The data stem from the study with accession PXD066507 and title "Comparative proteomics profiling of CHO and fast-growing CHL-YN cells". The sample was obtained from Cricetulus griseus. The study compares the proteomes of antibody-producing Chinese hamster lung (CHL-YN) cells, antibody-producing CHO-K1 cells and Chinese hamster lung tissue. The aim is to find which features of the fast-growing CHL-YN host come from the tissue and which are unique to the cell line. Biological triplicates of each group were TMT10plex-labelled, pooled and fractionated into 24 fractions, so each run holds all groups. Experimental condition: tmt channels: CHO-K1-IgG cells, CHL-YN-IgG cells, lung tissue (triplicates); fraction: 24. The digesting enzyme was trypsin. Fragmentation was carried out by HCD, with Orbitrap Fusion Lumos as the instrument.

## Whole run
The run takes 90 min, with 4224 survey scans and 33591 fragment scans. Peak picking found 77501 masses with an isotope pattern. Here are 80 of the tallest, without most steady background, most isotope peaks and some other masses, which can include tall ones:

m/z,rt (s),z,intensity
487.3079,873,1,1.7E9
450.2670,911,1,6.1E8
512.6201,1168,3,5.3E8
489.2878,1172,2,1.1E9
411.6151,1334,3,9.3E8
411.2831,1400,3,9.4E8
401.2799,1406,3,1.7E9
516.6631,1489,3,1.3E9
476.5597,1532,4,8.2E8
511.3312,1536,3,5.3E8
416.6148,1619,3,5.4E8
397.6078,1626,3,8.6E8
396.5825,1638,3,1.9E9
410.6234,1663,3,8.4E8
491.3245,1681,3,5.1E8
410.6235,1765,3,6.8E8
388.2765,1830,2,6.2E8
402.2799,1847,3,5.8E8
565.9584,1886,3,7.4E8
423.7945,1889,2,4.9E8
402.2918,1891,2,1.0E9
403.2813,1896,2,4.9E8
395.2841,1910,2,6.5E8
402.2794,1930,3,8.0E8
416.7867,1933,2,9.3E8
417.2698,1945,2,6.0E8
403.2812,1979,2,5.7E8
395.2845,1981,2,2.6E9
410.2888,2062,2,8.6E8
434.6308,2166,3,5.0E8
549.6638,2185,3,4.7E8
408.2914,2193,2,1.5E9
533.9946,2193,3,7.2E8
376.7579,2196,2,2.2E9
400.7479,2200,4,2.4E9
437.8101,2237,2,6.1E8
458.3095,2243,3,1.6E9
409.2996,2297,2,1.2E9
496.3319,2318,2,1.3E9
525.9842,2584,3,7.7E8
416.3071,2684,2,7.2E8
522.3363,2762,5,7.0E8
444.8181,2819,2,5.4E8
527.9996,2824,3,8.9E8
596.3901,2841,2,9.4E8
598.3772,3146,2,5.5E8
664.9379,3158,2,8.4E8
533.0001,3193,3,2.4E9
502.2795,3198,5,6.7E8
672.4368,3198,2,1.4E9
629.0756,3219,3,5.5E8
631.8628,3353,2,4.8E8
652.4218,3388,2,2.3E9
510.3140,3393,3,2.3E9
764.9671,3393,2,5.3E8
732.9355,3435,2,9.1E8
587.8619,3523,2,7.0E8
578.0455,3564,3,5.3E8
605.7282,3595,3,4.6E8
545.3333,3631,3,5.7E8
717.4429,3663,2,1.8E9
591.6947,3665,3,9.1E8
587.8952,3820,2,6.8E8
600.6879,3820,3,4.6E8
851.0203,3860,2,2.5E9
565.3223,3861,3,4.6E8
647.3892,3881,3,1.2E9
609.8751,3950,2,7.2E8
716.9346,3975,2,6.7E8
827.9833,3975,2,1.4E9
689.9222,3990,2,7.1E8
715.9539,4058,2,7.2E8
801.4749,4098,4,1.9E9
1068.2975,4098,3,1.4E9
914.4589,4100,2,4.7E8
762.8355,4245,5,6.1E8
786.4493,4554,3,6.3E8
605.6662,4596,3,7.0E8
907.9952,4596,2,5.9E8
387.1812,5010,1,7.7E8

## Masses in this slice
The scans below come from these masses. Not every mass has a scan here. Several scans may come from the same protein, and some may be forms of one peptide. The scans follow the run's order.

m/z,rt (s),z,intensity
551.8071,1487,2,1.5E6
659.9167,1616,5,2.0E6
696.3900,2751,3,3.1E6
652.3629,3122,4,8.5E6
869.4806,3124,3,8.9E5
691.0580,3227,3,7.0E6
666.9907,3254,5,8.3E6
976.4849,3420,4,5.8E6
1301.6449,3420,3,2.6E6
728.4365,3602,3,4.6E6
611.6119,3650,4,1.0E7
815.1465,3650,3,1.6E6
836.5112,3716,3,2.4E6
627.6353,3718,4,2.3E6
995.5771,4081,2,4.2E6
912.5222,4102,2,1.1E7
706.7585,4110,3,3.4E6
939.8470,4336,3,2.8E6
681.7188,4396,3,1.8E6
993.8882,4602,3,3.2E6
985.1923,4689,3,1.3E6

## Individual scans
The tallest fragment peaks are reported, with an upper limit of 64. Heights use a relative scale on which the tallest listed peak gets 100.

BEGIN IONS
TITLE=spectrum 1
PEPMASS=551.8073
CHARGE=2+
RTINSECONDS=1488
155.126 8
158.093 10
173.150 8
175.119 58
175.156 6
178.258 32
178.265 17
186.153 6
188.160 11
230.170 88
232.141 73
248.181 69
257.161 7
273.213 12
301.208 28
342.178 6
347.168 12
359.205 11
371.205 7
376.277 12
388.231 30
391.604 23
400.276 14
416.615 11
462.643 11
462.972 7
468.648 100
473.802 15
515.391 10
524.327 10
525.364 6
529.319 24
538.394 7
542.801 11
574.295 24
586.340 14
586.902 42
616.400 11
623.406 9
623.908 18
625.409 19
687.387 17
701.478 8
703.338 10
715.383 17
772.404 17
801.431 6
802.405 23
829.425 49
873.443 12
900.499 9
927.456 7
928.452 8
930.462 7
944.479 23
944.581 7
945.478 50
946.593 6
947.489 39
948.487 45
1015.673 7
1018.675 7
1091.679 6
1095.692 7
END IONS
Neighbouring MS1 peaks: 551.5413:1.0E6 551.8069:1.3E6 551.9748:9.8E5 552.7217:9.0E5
Best candidate: (+229.16)-AVEGEGGVR
Probability: 99%
Protein: Transmembrane protein 67 (Tmem67, A0A8C2LRT0)
Annotation: {"y1-NH3": 158.093, "y1": 175.119, "intact tag": 230.170, "y2-NH3": 257.161, "a1": 273.213, "b1": 301.208, "y4-NH3": 371.205, "y4": 388.231, "b2": 400.276, "b3": 529.319, "prec-H2O^2": 542.801, "y6": 574.295, "b4": 586.340, "a5": 687.387, "y7": 703.338, "b5": 715.383, "b6": 772.404, "a7": 801.431, "y8": 802.405, "b7": 829.425}

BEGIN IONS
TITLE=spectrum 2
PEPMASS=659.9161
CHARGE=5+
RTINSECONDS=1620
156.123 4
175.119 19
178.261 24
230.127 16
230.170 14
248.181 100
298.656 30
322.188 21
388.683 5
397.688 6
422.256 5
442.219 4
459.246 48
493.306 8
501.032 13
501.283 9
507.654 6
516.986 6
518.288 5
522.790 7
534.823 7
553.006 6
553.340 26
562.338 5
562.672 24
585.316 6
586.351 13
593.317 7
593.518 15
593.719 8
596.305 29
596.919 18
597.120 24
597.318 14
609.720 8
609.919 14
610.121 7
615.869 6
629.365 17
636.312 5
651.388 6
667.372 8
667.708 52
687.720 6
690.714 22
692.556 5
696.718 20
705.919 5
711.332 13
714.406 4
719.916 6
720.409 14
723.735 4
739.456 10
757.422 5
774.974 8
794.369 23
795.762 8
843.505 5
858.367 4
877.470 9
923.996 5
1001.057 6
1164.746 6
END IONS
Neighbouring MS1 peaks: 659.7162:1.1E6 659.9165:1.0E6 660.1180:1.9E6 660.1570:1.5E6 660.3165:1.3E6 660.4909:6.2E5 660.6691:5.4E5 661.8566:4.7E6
Best candidate: unidentified

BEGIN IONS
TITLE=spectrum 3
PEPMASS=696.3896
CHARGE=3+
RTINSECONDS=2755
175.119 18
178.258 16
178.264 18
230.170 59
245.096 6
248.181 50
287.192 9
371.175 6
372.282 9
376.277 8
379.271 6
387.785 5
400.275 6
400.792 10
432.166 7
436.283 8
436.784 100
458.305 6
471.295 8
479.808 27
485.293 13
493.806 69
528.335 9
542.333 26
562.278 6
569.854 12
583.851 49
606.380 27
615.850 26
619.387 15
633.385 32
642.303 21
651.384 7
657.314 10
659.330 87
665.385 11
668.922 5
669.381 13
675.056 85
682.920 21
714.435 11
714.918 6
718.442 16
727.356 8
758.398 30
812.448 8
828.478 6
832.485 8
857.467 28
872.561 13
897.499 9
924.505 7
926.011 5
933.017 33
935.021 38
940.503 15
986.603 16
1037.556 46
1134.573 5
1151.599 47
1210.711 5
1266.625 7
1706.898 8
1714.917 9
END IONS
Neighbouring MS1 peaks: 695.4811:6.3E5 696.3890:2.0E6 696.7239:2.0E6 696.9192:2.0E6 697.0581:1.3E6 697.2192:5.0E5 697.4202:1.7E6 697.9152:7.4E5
Best candidate: (+229.16)-GIK(+229.16)DNPM(+15.99)VVPLC(+57.02)NR
Probability: 99%
Protein: U6 snRNA-associated Sm-like protein LSm2 (H671_1g2778, A0A061IM03)
Annotation: {"y1": 175.119, "intact tag": 230.170, "b1": 287.192, "int. PLC(+57.02)": 371.175, "a2": 372.282, "b3^2": 379.271, "b2": 400.275, "y3-NH3": 432.166, "b4^2": 436.784, "b5-NH3^2": 485.293, "b5^2": 493.806, "b6^2": 542.333, "y4": 562.278, "b7^2": 615.850, "y5-NH3": 642.303, "y5": 659.330, "b8^2": 665.385, "prec-CH4SO^3": 675.056, "b9^2": 714.918, "y6": 758.398, "y7": 857.467, "b4": 872.561, "y8-CH4SO": 940.503, "b5": 986.603, "y9-CH4SO": 1037.556, "y10-CH4SO": 1151.599, "y11-CH4SO": 1266.625}

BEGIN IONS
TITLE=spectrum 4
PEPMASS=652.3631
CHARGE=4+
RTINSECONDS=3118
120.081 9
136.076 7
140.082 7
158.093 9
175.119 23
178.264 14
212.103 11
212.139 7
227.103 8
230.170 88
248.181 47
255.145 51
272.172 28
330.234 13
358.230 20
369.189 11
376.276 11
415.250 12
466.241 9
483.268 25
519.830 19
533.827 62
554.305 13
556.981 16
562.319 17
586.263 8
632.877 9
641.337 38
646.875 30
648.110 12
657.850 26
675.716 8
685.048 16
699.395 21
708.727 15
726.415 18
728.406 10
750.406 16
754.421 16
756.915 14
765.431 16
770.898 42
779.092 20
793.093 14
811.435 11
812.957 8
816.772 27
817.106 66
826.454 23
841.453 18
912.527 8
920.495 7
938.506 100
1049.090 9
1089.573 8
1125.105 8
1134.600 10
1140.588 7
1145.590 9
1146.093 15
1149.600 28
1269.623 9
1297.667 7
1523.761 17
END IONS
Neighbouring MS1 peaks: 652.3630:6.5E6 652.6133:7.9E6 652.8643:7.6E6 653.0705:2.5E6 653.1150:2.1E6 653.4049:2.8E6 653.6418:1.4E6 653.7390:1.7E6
Best candidate: (+229.16)-QGFFK(+229.16)PEYGRPSLSAPNPR
Probability: 99%
Protein: U6 snRNA-associated Sm-like protein LSm2 (H671_1g2778, A0A061IM03)
Annotation: {"imm F": 120.081, "imm Y": 136.076, "y1-NH3": 158.093, "y1": 175.119, "int. PN": 212.103, "int. PE": 227.103, "intact tag": 230.170, "y2-NH3": 255.145, "y2": 272.172, "a1": 330.234, "b1": 358.230, "y3-NH3": 369.189, "b2": 415.250, "y4-NH3": 466.241, "y4": 483.268, "b5^2": 533.827, "y5": 554.305, "b10^3": 556.981, "b3": 562.319, "y6": 641.337, "b7^2": 646.875, "prec-NH3^4": 648.110, "y12^2": 657.850, "b14^3": 685.048, "b15^3": 708.727, "b8^2": 728.406, "y18^3": 750.406, "y7": 754.421, "b9^2": 756.915, "y14^2": 770.898, "b17^3": 779.092, "b10-NH3^2": 826.454, "y8": 841.453, "y9-H2O": 920.495, "y9": 938.506, "y18^2": 1125.105, "y11-NH3": 1134.600, "y12-NH3": 1297.667, "y14-NH3": 1523.761}

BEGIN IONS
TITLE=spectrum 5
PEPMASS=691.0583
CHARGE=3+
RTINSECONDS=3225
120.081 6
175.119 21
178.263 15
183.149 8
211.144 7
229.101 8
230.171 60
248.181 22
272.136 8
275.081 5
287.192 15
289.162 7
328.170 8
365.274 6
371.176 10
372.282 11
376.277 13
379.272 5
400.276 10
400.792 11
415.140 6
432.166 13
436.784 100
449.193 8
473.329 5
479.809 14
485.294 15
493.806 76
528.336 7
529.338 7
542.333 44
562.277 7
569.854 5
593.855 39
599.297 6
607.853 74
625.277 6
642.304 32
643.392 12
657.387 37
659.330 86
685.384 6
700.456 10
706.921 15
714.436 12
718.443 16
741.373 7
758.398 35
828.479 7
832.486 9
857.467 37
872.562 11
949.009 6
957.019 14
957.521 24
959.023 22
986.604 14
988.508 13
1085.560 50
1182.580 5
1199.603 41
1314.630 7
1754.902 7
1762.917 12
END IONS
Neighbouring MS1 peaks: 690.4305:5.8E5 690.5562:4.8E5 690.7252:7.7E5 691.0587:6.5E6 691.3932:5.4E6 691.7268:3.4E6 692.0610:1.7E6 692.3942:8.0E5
Relative to scan 3, this peptide measures about 15.99 Da lighter. Recurring here: that scan's b5, b5^2, b6^2, y1, y4, y5, y6 and y7. Shifted by that mass, divided by the ion's charge: scan 3's b7^2 to 607.853, b8^2 to 657.387, b9^2 to 706.921.
Best candidate: (+229.16)-GIK(+229.16)DNPMVVPLC(+57.02)NR
Probability: 99%
Protein: U6 snRNA-associated Sm-like protein LSm2 (H671_1g2778, A0A061IM03)
Annotation: {"y1": 175.119, "int. PL-CO": 183.149, "int. PL": 211.144, "int. PM": 229.101, "intact tag": 230.171, "y2-NH3": 272.136, "int. C(+57.02)N": 275.081, "b1": 287.192, "y2": 289.162, "int. PMV": 328.170, "int. PLC(+57.02)": 371.176, "a2": 372.282, "b3^2": 379.272, "b2": 400.276, "y3-NH3": 432.166, "b4^2": 436.784, "y3": 449.193, "b5-NH3^2": 485.294, "b5^2": 493.806, "b6^2": 542.333, "y4": 562.277, "b7^2": 607.853, "y5-NH3": 642.304, "b8^2": 657.387, "y5": 659.330, "prec-NH3^3": 685.384, "b9^2": 706.921, "y6-NH3": 741.373, "y6": 758.398, "y7": 857.467, "b4": 872.562, "b5": 986.604, "y8": 988.508, "y9": 1085.560, "y10-NH3": 1182.580, "y10": 1199.603, "y11": 1314.630}

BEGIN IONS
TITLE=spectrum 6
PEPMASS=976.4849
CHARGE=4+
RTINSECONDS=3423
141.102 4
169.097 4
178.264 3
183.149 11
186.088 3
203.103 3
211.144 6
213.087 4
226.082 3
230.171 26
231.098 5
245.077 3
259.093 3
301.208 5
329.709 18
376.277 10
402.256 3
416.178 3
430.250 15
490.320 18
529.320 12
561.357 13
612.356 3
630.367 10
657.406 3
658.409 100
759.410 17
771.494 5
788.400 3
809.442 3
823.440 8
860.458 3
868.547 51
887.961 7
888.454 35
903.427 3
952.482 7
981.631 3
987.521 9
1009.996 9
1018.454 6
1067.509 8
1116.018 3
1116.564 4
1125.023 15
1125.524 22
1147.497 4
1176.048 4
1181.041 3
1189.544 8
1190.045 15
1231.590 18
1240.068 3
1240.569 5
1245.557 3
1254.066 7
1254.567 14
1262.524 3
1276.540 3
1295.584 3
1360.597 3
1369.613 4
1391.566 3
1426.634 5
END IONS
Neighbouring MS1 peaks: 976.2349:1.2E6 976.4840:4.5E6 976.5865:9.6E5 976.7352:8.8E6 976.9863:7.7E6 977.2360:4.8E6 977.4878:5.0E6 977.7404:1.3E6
Best candidate: (+229.16)-AEVTEEVEDGK(+229.16)EEDDDEETENALPIPANK(+229.16)
Probability: 99%
Protein: non-specific serine/threonine protein kinase (Slk, G3IGI9)
Annotation: {"int. PA-CO": 141.102, "int. PA": 169.097, "int. LP-CO": 183.149, "int. NA": 186.088, "int. TE-CO": 203.103, "int. LP": 211.144, "int. TE-H2O": 213.087, "intact tag": 230.171, "int. TE": 231.098, "int. ED": 245.077, "int. EE": 259.093, "b1": 301.208, "y4^2": 329.709, "y1": 376.277, "a2": 402.256, "int. TENA": 416.178, "b2": 430.250, "y2": 490.320, "b3": 529.320, "y3": 561.357, "b4-H2O": 612.356, "b4": 630.367, "y4": 658.409, "b5": 759.410, "y5": 771.494, "b11^2": 823.440, "a6": 860.458, "y6": 868.547, "b12^2": 887.961, "b6": 888.454, "b13^2": 952.482, "y7": 981.631, "b7": 987.521, "b14^2": 1009.996, "b15^2": 1067.509, "b16-H2O^2": 1116.018, "b8": 1116.564, "b16^2": 1125.023, "b16^2 isotope": 1125.524, "b17-NH3^2": 1181.041, "b17^2": 1189.544, "b17^2 isotope": 1190.045, "b9": 1231.590, "b18-NH3^2": 1245.557, "b18^2": 1254.066, "b18^2 isotope": 1254.567, "b19-H2O^2": 1295.584, "b20-NH3^2": 1360.597}

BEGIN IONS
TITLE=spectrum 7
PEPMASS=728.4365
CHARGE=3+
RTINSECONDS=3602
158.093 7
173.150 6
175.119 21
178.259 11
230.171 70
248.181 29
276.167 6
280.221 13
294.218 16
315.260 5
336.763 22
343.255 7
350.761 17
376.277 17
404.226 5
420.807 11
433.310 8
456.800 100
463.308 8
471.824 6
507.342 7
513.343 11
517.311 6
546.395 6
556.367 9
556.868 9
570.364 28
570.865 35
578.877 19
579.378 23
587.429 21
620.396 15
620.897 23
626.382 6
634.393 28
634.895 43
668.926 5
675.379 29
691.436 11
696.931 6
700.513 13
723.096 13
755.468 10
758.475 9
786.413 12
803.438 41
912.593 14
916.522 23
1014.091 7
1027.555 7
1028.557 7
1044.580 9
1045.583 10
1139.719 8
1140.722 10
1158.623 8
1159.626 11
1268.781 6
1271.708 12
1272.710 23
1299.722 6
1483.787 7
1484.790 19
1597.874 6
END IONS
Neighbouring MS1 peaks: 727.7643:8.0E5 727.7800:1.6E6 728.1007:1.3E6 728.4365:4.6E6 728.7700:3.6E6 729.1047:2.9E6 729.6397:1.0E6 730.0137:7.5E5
Best candidate: (+229.16)-K(+229.16)LPDLNQIQGTLQTR
Probability: 99%
Protein: WD repeat-containing protein 74 (Wdr74, G3IHN4)
Annotation: {"y1-NH3": 158.093, "y1": 175.119, "intact tag": 230.171, "y2": 276.167, "b1^2": 294.218, "b2^2": 350.761, "y3": 404.226, "b4^2": 456.800, "b5^2": 513.343, "y4": 517.311, "b6^2": 570.364, "b6^2 isotope": 570.865, "b1": 587.429, "b7^2": 634.393, "b7^2 isotope": 634.895, "y6": 675.379, "b2": 700.513, "y7-NH3": 786.413, "y7": 803.438, "b4": 912.593, "y8": 916.522, "y9-NH3": 1027.555, "y9-NH3 isotope": 1028.557, "y9": 1044.580, "y9 isotope": 1045.583, "b6": 1139.719, "b6 isotope": 1140.722, "y10": 1158.623, "y10 isotope": 1159.626, "y11": 1271.708, "y13": 1483.787}

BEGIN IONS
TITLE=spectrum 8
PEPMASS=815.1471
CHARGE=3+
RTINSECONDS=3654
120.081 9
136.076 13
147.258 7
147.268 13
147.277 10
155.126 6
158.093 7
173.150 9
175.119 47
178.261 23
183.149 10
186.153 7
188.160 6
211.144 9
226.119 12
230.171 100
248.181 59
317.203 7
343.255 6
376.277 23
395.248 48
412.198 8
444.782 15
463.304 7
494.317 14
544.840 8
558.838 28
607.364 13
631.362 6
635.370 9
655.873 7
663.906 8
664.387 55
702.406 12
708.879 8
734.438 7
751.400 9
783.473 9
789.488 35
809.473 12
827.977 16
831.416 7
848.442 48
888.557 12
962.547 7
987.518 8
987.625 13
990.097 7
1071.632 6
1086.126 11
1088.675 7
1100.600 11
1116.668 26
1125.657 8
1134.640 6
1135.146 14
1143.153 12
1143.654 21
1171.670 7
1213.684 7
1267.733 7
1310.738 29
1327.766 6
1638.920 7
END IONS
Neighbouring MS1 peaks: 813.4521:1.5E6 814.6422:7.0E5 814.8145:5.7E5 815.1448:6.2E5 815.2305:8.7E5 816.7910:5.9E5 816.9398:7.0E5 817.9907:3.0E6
Best candidate: (+229.16)-SK(+229.16)DVVEPLLRPQWYVR
Probability: 99%
Protein: U6 snRNA-associated Sm-like protein LSm2 (H671_1g2778, A0A061IM03)
Annotation: {"imm Y": 136.076, "y1-NH3": 158.093, "y1": 175.119, "int. PL-CO": 183.149, "int. PL": 211.144, "int. PQ": 226.119, "intact tag": 230.171, "b1": 317.203, "b3^2": 395.248, "int. PQW": 412.198, "b4^2": 444.782, "b5^2": 494.317, "b6^2": 558.838, "b7^2": 607.364, "y10-NH3^2": 655.873, "b8^2": 663.906, "y10^2": 664.387, "b3": 789.488, "prec-NH3^3": 809.473, "y13^2": 827.977, "y6-NH3": 831.416, "y6": 848.442, "b4": 888.557, "y7-NH3": 987.518, "b5": 987.625, "a6": 1088.675, "y8-NH3": 1100.600, "b6": 1116.668, "y9-NH3": 1213.684, "y10-NH3": 1310.738, "y10": 1327.766}

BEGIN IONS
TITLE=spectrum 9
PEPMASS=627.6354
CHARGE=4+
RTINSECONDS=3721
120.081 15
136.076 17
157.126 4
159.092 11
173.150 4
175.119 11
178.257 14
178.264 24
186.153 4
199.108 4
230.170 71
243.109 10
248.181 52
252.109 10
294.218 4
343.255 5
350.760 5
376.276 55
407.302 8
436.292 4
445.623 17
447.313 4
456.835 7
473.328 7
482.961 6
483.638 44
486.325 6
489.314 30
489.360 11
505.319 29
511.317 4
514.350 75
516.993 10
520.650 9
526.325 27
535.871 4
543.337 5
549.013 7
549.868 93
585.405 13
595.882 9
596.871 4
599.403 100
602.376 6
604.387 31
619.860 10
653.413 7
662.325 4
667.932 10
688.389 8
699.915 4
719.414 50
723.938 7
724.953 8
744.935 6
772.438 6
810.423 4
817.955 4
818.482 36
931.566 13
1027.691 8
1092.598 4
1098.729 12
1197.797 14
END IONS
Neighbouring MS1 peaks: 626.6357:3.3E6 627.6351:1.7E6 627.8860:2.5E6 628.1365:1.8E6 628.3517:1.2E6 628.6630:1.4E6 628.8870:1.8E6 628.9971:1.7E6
Best candidate: (+229.16)-K(+229.16)LLVDAVHNQLVDVEK(+229.16)
Probability: 99%
Protein: Ufm1-specific protease 2 (Ufsp2, A0A9J7F3I7)
Annotation: {"intact tag": 230.170, "int. NQ": 243.109, "int. HN": 252.109, "b1^2": 294.218, "b2^2": 350.760, "y1": 376.276, "b3^2": 407.302, "b8^3": 445.623, "b4^2": 456.835, "b9^3": 483.638, "y2": 505.319, "b5^2": 514.350, "b10^3": 526.325, "b6^2": 549.868, "b7^2": 599.403, "y3": 604.387, "b8^2": 667.932, "y4": 719.414, "b9^2": 724.953, "y5": 818.482, "y6": 931.566, "b5": 1027.691, "b6": 1098.729, "b7": 1197.797}

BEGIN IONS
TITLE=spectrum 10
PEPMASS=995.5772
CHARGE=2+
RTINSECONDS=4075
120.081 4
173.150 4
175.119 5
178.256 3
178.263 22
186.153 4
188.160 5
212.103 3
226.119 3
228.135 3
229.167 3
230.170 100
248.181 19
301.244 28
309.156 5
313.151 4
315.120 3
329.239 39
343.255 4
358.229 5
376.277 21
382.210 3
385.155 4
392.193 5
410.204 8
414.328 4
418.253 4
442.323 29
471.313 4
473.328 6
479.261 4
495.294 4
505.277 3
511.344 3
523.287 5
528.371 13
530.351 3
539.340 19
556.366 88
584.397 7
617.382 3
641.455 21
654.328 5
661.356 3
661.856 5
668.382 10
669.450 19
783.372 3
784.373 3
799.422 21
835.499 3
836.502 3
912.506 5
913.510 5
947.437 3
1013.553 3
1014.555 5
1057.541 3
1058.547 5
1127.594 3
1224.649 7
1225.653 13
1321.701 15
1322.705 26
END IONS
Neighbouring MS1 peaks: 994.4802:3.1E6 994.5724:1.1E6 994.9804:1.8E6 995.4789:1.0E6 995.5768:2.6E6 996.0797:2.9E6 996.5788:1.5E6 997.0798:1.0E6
Best candidate: (+229.16)-VLNLPPNTIMEYK(+229.16)
Probability: 99%
Protein: Eukaryotic translation initiation factor 4E type 2 (I79_022261, G3IEV7)
Annotation: {"int. PN": 212.103, "int. LN": 228.135, "intact tag": 230.170, "a1": 301.244, "int. PPN": 309.156, "int. PNT": 313.151, "b1": 329.239, "y1": 376.277, "int. PPNT": 410.204, "a2": 414.328, "b2": 442.323, "int. PPNTI": 523.287, "a3": 528.371, "y2": 539.340, "b3": 556.366, "a4": 641.455, "int. PPNTIM": 654.328, "y9^2": 661.356, "y9^2 isotope": 661.856, "y3": 668.382, "b4": 669.450, "y4": 799.422, "y5": 912.506, "y5 isotope": 913.510, "y6": 1013.553, "y7": 1127.594, "y8": 1224.649, "y9": 1321.701}

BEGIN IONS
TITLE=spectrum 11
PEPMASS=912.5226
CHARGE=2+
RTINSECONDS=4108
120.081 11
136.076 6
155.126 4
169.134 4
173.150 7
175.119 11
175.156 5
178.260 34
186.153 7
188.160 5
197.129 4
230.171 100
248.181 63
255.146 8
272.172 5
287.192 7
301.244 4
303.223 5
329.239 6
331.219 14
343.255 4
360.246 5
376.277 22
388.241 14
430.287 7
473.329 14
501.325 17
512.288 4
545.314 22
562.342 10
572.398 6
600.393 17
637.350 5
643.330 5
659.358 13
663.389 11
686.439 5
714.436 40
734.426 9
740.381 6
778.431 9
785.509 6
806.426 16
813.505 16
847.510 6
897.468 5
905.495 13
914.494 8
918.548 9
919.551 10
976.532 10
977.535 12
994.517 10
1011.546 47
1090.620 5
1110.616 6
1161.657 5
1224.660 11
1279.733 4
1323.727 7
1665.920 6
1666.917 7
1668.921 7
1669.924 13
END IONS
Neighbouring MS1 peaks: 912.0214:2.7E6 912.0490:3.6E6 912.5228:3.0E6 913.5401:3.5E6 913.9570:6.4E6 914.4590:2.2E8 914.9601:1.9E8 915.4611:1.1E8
Best candidate: (+229.16)-GTLVNVPPPFLGMPR
Probability: 99%
Protein: U6 snRNA-associated Sm-like protein LSm2 (H671_1g2778, A0A061IM03)
Annotation: {"imm F": 120.081, "y1": 175.119, "intact tag": 230.171, "y2-NH3": 255.146, "y2": 272.172, "b1": 287.192, "a2": 360.246, "b2": 388.241, "a3": 473.329, "b3": 501.325, "int. PPFLG": 512.288, "a4": 572.398, "b4": 600.393, "int. PPFLGM": 643.330, "a5": 686.439, "b5": 714.436, "a6": 785.509, "b6": 813.505, "y8-NH3": 897.468, "y8": 914.494, "y9-NH3": 994.517, "y9": 1011.546, "y10": 1110.616, "y11": 1224.660, "y12": 1323.727}
Likely interfering peptide: (+229.16)-TVDNFVALATGEK(+229.16) [z=2] - y1 376.277, b2 430.287, b3 545.314, y3 562.342, b4 659.358, y4 663.389, y5 734.426, b5 806.426, y6 847.510, b6 905.495, y7 918.548, b7 976.532

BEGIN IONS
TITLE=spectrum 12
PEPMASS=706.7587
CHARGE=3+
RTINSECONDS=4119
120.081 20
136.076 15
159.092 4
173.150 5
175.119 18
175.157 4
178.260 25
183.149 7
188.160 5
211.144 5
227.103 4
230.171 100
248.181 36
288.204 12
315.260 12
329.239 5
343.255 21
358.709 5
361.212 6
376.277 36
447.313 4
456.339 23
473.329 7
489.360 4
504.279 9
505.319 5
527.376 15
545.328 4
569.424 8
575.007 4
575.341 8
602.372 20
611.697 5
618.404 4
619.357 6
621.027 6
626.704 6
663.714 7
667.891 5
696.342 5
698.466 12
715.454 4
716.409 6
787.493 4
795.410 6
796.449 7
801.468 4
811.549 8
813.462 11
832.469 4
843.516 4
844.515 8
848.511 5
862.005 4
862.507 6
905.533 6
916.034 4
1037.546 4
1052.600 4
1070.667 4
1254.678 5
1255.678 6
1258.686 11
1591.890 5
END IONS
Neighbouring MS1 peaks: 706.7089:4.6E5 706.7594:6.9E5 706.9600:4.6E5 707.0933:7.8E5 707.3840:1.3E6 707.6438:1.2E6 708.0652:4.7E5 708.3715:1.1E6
Best candidate: (+229.16)-ILAPYLEIK(+229.16)DSEIR
Probability: 99%
Protein: THO complex subunit 1 (H671_2g6398, A0A061IE71)
Annotation: {"imm Y": 136.076, "y1": 175.119, "intact tag": 230.171, "y2": 288.204, "a1": 315.260, "b1": 343.255, "b2": 456.339, "y4": 504.279, "b3": 527.376, "y7^2": 545.328, "b5": 787.493, "y11^2": 796.449, "b12^2": 916.034, "y11": 1591.890}
Likely interfering peptide: (+229.16)-MFGMVLEK(+229.16) [z=2] - y1 376.277, y2 505.319, y3 618.404, b4 696.342, b5 795.410, y5 848.511, y6 905.533, y7 1052.600

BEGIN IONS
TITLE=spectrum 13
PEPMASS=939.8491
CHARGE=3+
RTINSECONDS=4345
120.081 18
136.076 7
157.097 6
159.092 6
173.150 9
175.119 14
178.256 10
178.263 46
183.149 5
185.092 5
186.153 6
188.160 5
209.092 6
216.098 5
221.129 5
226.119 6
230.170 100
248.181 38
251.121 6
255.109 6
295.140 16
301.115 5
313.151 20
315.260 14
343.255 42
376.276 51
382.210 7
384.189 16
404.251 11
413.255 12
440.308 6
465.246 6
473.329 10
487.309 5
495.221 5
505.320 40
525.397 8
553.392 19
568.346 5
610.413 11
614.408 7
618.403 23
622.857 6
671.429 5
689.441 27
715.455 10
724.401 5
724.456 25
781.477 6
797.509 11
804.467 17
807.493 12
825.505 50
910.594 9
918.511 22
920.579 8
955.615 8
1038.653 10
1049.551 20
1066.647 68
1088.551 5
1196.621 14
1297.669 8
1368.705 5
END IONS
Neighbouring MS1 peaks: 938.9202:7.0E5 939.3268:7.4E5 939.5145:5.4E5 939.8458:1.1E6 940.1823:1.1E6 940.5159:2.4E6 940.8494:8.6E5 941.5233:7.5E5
Best candidate: (+229.16)-LPIGNTIQPSQAATFMNDAIEK(+229.16)
Probability: 99%
Protein: U4/U6 small nuclear ribonucleoprotein Prp3 (Prpf3, G3H2W0)
Annotation: {"imm F": 120.081, "int. PS-CO": 157.097, "int. PS": 185.092, "int. NT": 216.098, "int. QP": 226.119, "intact tag": 230.170, "int. QPS-H2O": 295.140, "int. NDA": 301.115, "int. QPS": 313.151, "a1": 315.260, "b1": 343.255, "y1": 376.276, "int. PIGN": 382.210, "int. PSQA": 384.189, "b2": 440.308, "y2-H2O": 487.309, "y2": 505.320, "a3": 525.397, "b3": 553.392, "b4": 610.413, "y3": 618.403, "y4-H2O": 671.429, "y4": 689.441, "b5": 724.456, "a6": 797.509, "y5": 804.467, "b6-H2O": 807.493, "b6": 825.505, "y6": 918.511, "b7-H2O": 920.579, "a8": 1038.653, "y7": 1049.551, "b8": 1066.647, "y8": 1196.621, "y9": 1297.669, "y10": 1368.705}

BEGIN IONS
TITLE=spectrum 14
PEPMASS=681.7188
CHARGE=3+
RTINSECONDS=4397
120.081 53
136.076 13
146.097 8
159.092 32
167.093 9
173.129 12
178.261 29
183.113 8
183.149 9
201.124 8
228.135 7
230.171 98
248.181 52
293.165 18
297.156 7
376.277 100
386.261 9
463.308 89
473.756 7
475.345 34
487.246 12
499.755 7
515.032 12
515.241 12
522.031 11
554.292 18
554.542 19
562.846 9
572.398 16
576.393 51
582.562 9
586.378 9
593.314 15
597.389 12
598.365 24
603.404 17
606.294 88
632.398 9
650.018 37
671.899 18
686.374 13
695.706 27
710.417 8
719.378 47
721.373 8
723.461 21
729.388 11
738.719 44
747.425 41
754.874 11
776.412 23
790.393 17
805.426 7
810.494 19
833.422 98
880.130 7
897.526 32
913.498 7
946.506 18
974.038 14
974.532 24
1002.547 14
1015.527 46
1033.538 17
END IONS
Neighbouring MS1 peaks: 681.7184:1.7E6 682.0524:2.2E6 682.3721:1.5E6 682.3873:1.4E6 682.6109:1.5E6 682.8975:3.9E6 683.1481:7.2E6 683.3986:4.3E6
Best candidate: (+229.16)-SSSDLNLSISSFLSK(+229.16)
Probability: 99%
Protein: non-specific serine/threonine protein kinase (Slk, G3IGI9)
Annotation: {"imm F": 120.081, "int. LS-CO": 173.129, "int. LS-H2O": 183.113, "int. LS": 201.124, "int. LN": 228.135, "intact tag": 230.171, "y1": 376.277, "y2": 463.308, "y3": 576.393, "b4": 606.294, "b5": 719.378, "y4": 723.461, "a6": 805.426, "y5": 810.494, "b6": 833.422, "y6": 897.526, "b7": 946.506, "b8-H2O": 1015.527, "b8": 1033.538}

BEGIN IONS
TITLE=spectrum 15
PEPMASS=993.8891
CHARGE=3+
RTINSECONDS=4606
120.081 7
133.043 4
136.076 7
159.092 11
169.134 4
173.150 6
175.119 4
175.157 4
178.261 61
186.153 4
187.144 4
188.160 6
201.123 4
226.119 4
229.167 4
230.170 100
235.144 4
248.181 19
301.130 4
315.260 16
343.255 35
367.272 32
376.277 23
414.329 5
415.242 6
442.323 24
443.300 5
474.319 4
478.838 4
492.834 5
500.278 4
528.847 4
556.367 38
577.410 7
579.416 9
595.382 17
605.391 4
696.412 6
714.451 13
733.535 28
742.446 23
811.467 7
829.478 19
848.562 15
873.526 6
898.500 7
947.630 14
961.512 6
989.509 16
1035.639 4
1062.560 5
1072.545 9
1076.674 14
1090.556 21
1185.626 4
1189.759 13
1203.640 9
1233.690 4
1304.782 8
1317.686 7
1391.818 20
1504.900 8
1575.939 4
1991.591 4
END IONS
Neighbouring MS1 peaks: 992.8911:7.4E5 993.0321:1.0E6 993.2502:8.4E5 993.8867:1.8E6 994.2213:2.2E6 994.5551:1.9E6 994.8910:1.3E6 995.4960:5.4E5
Best candidate: (+229.16)-LVNWSC(+57.02)TLNSAISDIEVDK(+229.16)K(+229.16)
Probability: 99%
Protein: U6 snRNA-associated Sm-like protein LSm2 (H671_1g2778, A0A061IM03)
Annotation: {"imm C(cam)": 133.043, "imm W": 159.092, "int. IS": 201.123, "intact tag": 230.170, "int. NW": 301.130, "a1": 315.260, "b1": 343.255, "y2^2": 367.272, "y1": 376.277, "a2": 414.329, "b2": 442.323, "y4^2": 474.319, "b3": 556.367, "y6^2": 595.382, "y8^2": 696.412, "a4": 714.451, "y2": 733.535, "b4": 742.446, "b5-H2O": 811.467, "b5": 829.478, "y3": 848.562, "y4": 947.630, "a6": 961.512, "b6": 989.509, "a7": 1062.560, "b7-H2O": 1072.545, "y5": 1076.674, "b7": 1090.556, "b8-H2O": 1185.626, "y6": 1189.759, "b8": 1203.640, "y7": 1304.782, "b9": 1317.686, "y8": 1391.818, "y9": 1504.900, "y10": 1575.939}

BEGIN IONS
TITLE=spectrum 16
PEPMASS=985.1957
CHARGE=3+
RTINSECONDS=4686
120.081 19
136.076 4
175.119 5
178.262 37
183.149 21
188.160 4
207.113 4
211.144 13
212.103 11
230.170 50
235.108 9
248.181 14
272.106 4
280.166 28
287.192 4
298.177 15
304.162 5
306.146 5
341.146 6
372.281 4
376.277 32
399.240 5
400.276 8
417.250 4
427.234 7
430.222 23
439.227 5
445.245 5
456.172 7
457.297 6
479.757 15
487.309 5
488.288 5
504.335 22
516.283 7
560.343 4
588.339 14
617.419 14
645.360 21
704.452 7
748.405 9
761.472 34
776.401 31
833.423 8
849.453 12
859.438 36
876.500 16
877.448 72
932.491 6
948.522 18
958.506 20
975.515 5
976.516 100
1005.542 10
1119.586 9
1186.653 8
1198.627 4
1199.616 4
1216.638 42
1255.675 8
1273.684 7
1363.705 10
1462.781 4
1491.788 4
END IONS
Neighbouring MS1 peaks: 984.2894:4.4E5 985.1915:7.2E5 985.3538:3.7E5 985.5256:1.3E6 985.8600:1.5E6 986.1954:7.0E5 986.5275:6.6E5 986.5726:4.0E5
Best candidate: (+229.16)-GIGMGMTVPISFAVFPNEDGSLQK(+229.16)
Probability: 99%
Protein: Heme-binding protein 1 (Hebp1, G3HB42)
Annotation: {"imm F": 120.081, "int. PI-CO": 183.149, "int. SF-CO": 207.113, "int. PI": 211.144, "int. PN": 212.103, "intact tag": 230.170, "int. SF": 235.108, "int. TVP-H2O": 280.166, "b1": 287.192, "int. TVP": 298.177, "int. SFA": 306.146, "int. PNE": 341.146, "a2": 372.281, "y1": 376.277, "b2": 400.276, "int. PISF": 445.245, "int. PNED": 456.172, "b3": 457.297, "y2-NH3": 487.309, "y2": 504.335, "int. PISFA": 516.283, "a4": 560.343, "b4": 588.339, "y3": 617.419, "b5": 645.360, "y4": 704.452, "a6": 748.405, "y5": 761.472, "b6": 776.401, "a7": 849.453, "b7-H2O": 859.438, "y6": 876.500, "b7": 877.448, "y15-NH3^2": 932.491, "a8": 948.522, "b8-H2O": 958.506, "b8": 976.516, "y7": 1005.542, "y8": 1119.586, "b10": 1186.653, "y9-H2O": 1198.627, "y9-NH3": 1199.616, "y9": 1216.638, "b11-H2O": 1255.675, "b11": 1273.684, "y10": 1363.705, "y11": 1462.781, "b13": 1491.788}

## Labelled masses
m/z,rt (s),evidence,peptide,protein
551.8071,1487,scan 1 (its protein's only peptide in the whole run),(+229.16)-AVEGEGGVR,Tmem67 (rests on one peptide)
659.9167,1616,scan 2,unassigned,-
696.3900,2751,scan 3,(+229.16)-GIK(+229.16)DNPM(+15.99)VVPLC(+57.02)NR,U6 snRNA-associated Sm-like protein LSm2 (A0A061IM03)
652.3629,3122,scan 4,(+229.16)-QGFFK(+229.16)PEYGRPSLSAPNPR,U6 snRNA-associated Sm-like protein LSm2 (A0A061IM03)
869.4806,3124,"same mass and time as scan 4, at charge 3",(+229.16)-QGFFK(+229.16)PEYGRPSLSAPNPR,U6 snRNA-associated Sm-like protein LSm2 (A0A061IM03)
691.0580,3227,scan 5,(+229.16)-GIK(+229.16)DNPMVVPLC(+57.02)NR,U6 snRNA-associated Sm-like protein LSm2 (A0A061IM03)
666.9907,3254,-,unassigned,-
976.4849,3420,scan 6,(+229.16)-AEVTEEVEDGK(+229.16)EEDDDEETENALPIPANK(+229.16),Slk
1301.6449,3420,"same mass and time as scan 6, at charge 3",(+229.16)-AEVTEEVEDGK(+229.16)EEDDDEETENALPIPANK(+229.16),Slk
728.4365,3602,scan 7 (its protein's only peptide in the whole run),(+229.16)-K(+229.16)LPDLNQIQGTLQTR,Wdr74 (rests on one peptide)
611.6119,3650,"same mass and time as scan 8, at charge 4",(+229.16)-SK(+229.16)DVVEPLLRPQWYVR,U6 snRNA-associated Sm-like protein LSm2 (A0A061IM03)
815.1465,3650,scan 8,(+229.16)-SK(+229.16)DVVEPLLRPQWYVR,U6 snRNA-associated Sm-like protein LSm2 (A0A061IM03)
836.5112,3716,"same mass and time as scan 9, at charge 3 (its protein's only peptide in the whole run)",(+229.16)-K(+229.16)LLVDAVHNQLVDVEK(+229.16),Ufsp2 (rests on one peptide)
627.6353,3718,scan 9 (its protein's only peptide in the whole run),(+229.16)-K(+229.16)LLVDAVHNQLVDVEK(+229.16),Ufsp2 (rests on one peptide)
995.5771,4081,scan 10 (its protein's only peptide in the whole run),(+229.16)-VLNLPPNTIMEYK(+229.16),Eukaryotic translation initiation factor 4E type 2 (G3IEV7) (rests on one peptide)
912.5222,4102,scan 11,(+229.16)-GTLVNVPPPFLGMPR,U6 snRNA-associated Sm-like protein LSm2 (A0A061IM03)
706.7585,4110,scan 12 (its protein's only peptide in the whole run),(+229.16)-ILAPYLEIK(+229.16)DSEIR,THO complex subunit 1 (A0A061IE71) (rests on one peptide)
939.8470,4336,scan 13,(+229.16)-LPIGNTIQPSQAATFMNDAIEK(+229.16),Prpf3
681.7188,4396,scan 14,(+229.16)-SSSDLNLSISSFLSK(+229.16),Slk
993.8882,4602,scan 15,(+229.16)-LVNWSC(+57.02)TLNSAISDIEVDK(+229.16)K(+229.16),U6 snRNA-associated Sm-like protein LSm2 (A0A061IM03)
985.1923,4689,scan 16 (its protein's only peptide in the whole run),(+229.16)-GIGMGMTVPISFAVFPNEDGSLQK(+229.16),Hebp1 (rests on one peptide)

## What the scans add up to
- Scans 3, 4, 5, 8, 11 and 15: 5 peptides of U6 snRNA-associated Sm-like protein LSm2 (H671_1g2778, A0A061IM03). These scans cover residues 540-558, 698-717, 843-857 and 876-905 of its 2389 residues.
- Scans 6 and 14: 2 peptides of non-specific serine/threonine protein kinase (Slk, G3IGI9). These scans cover residues 309-337 and 762-776 of its 1207 residues.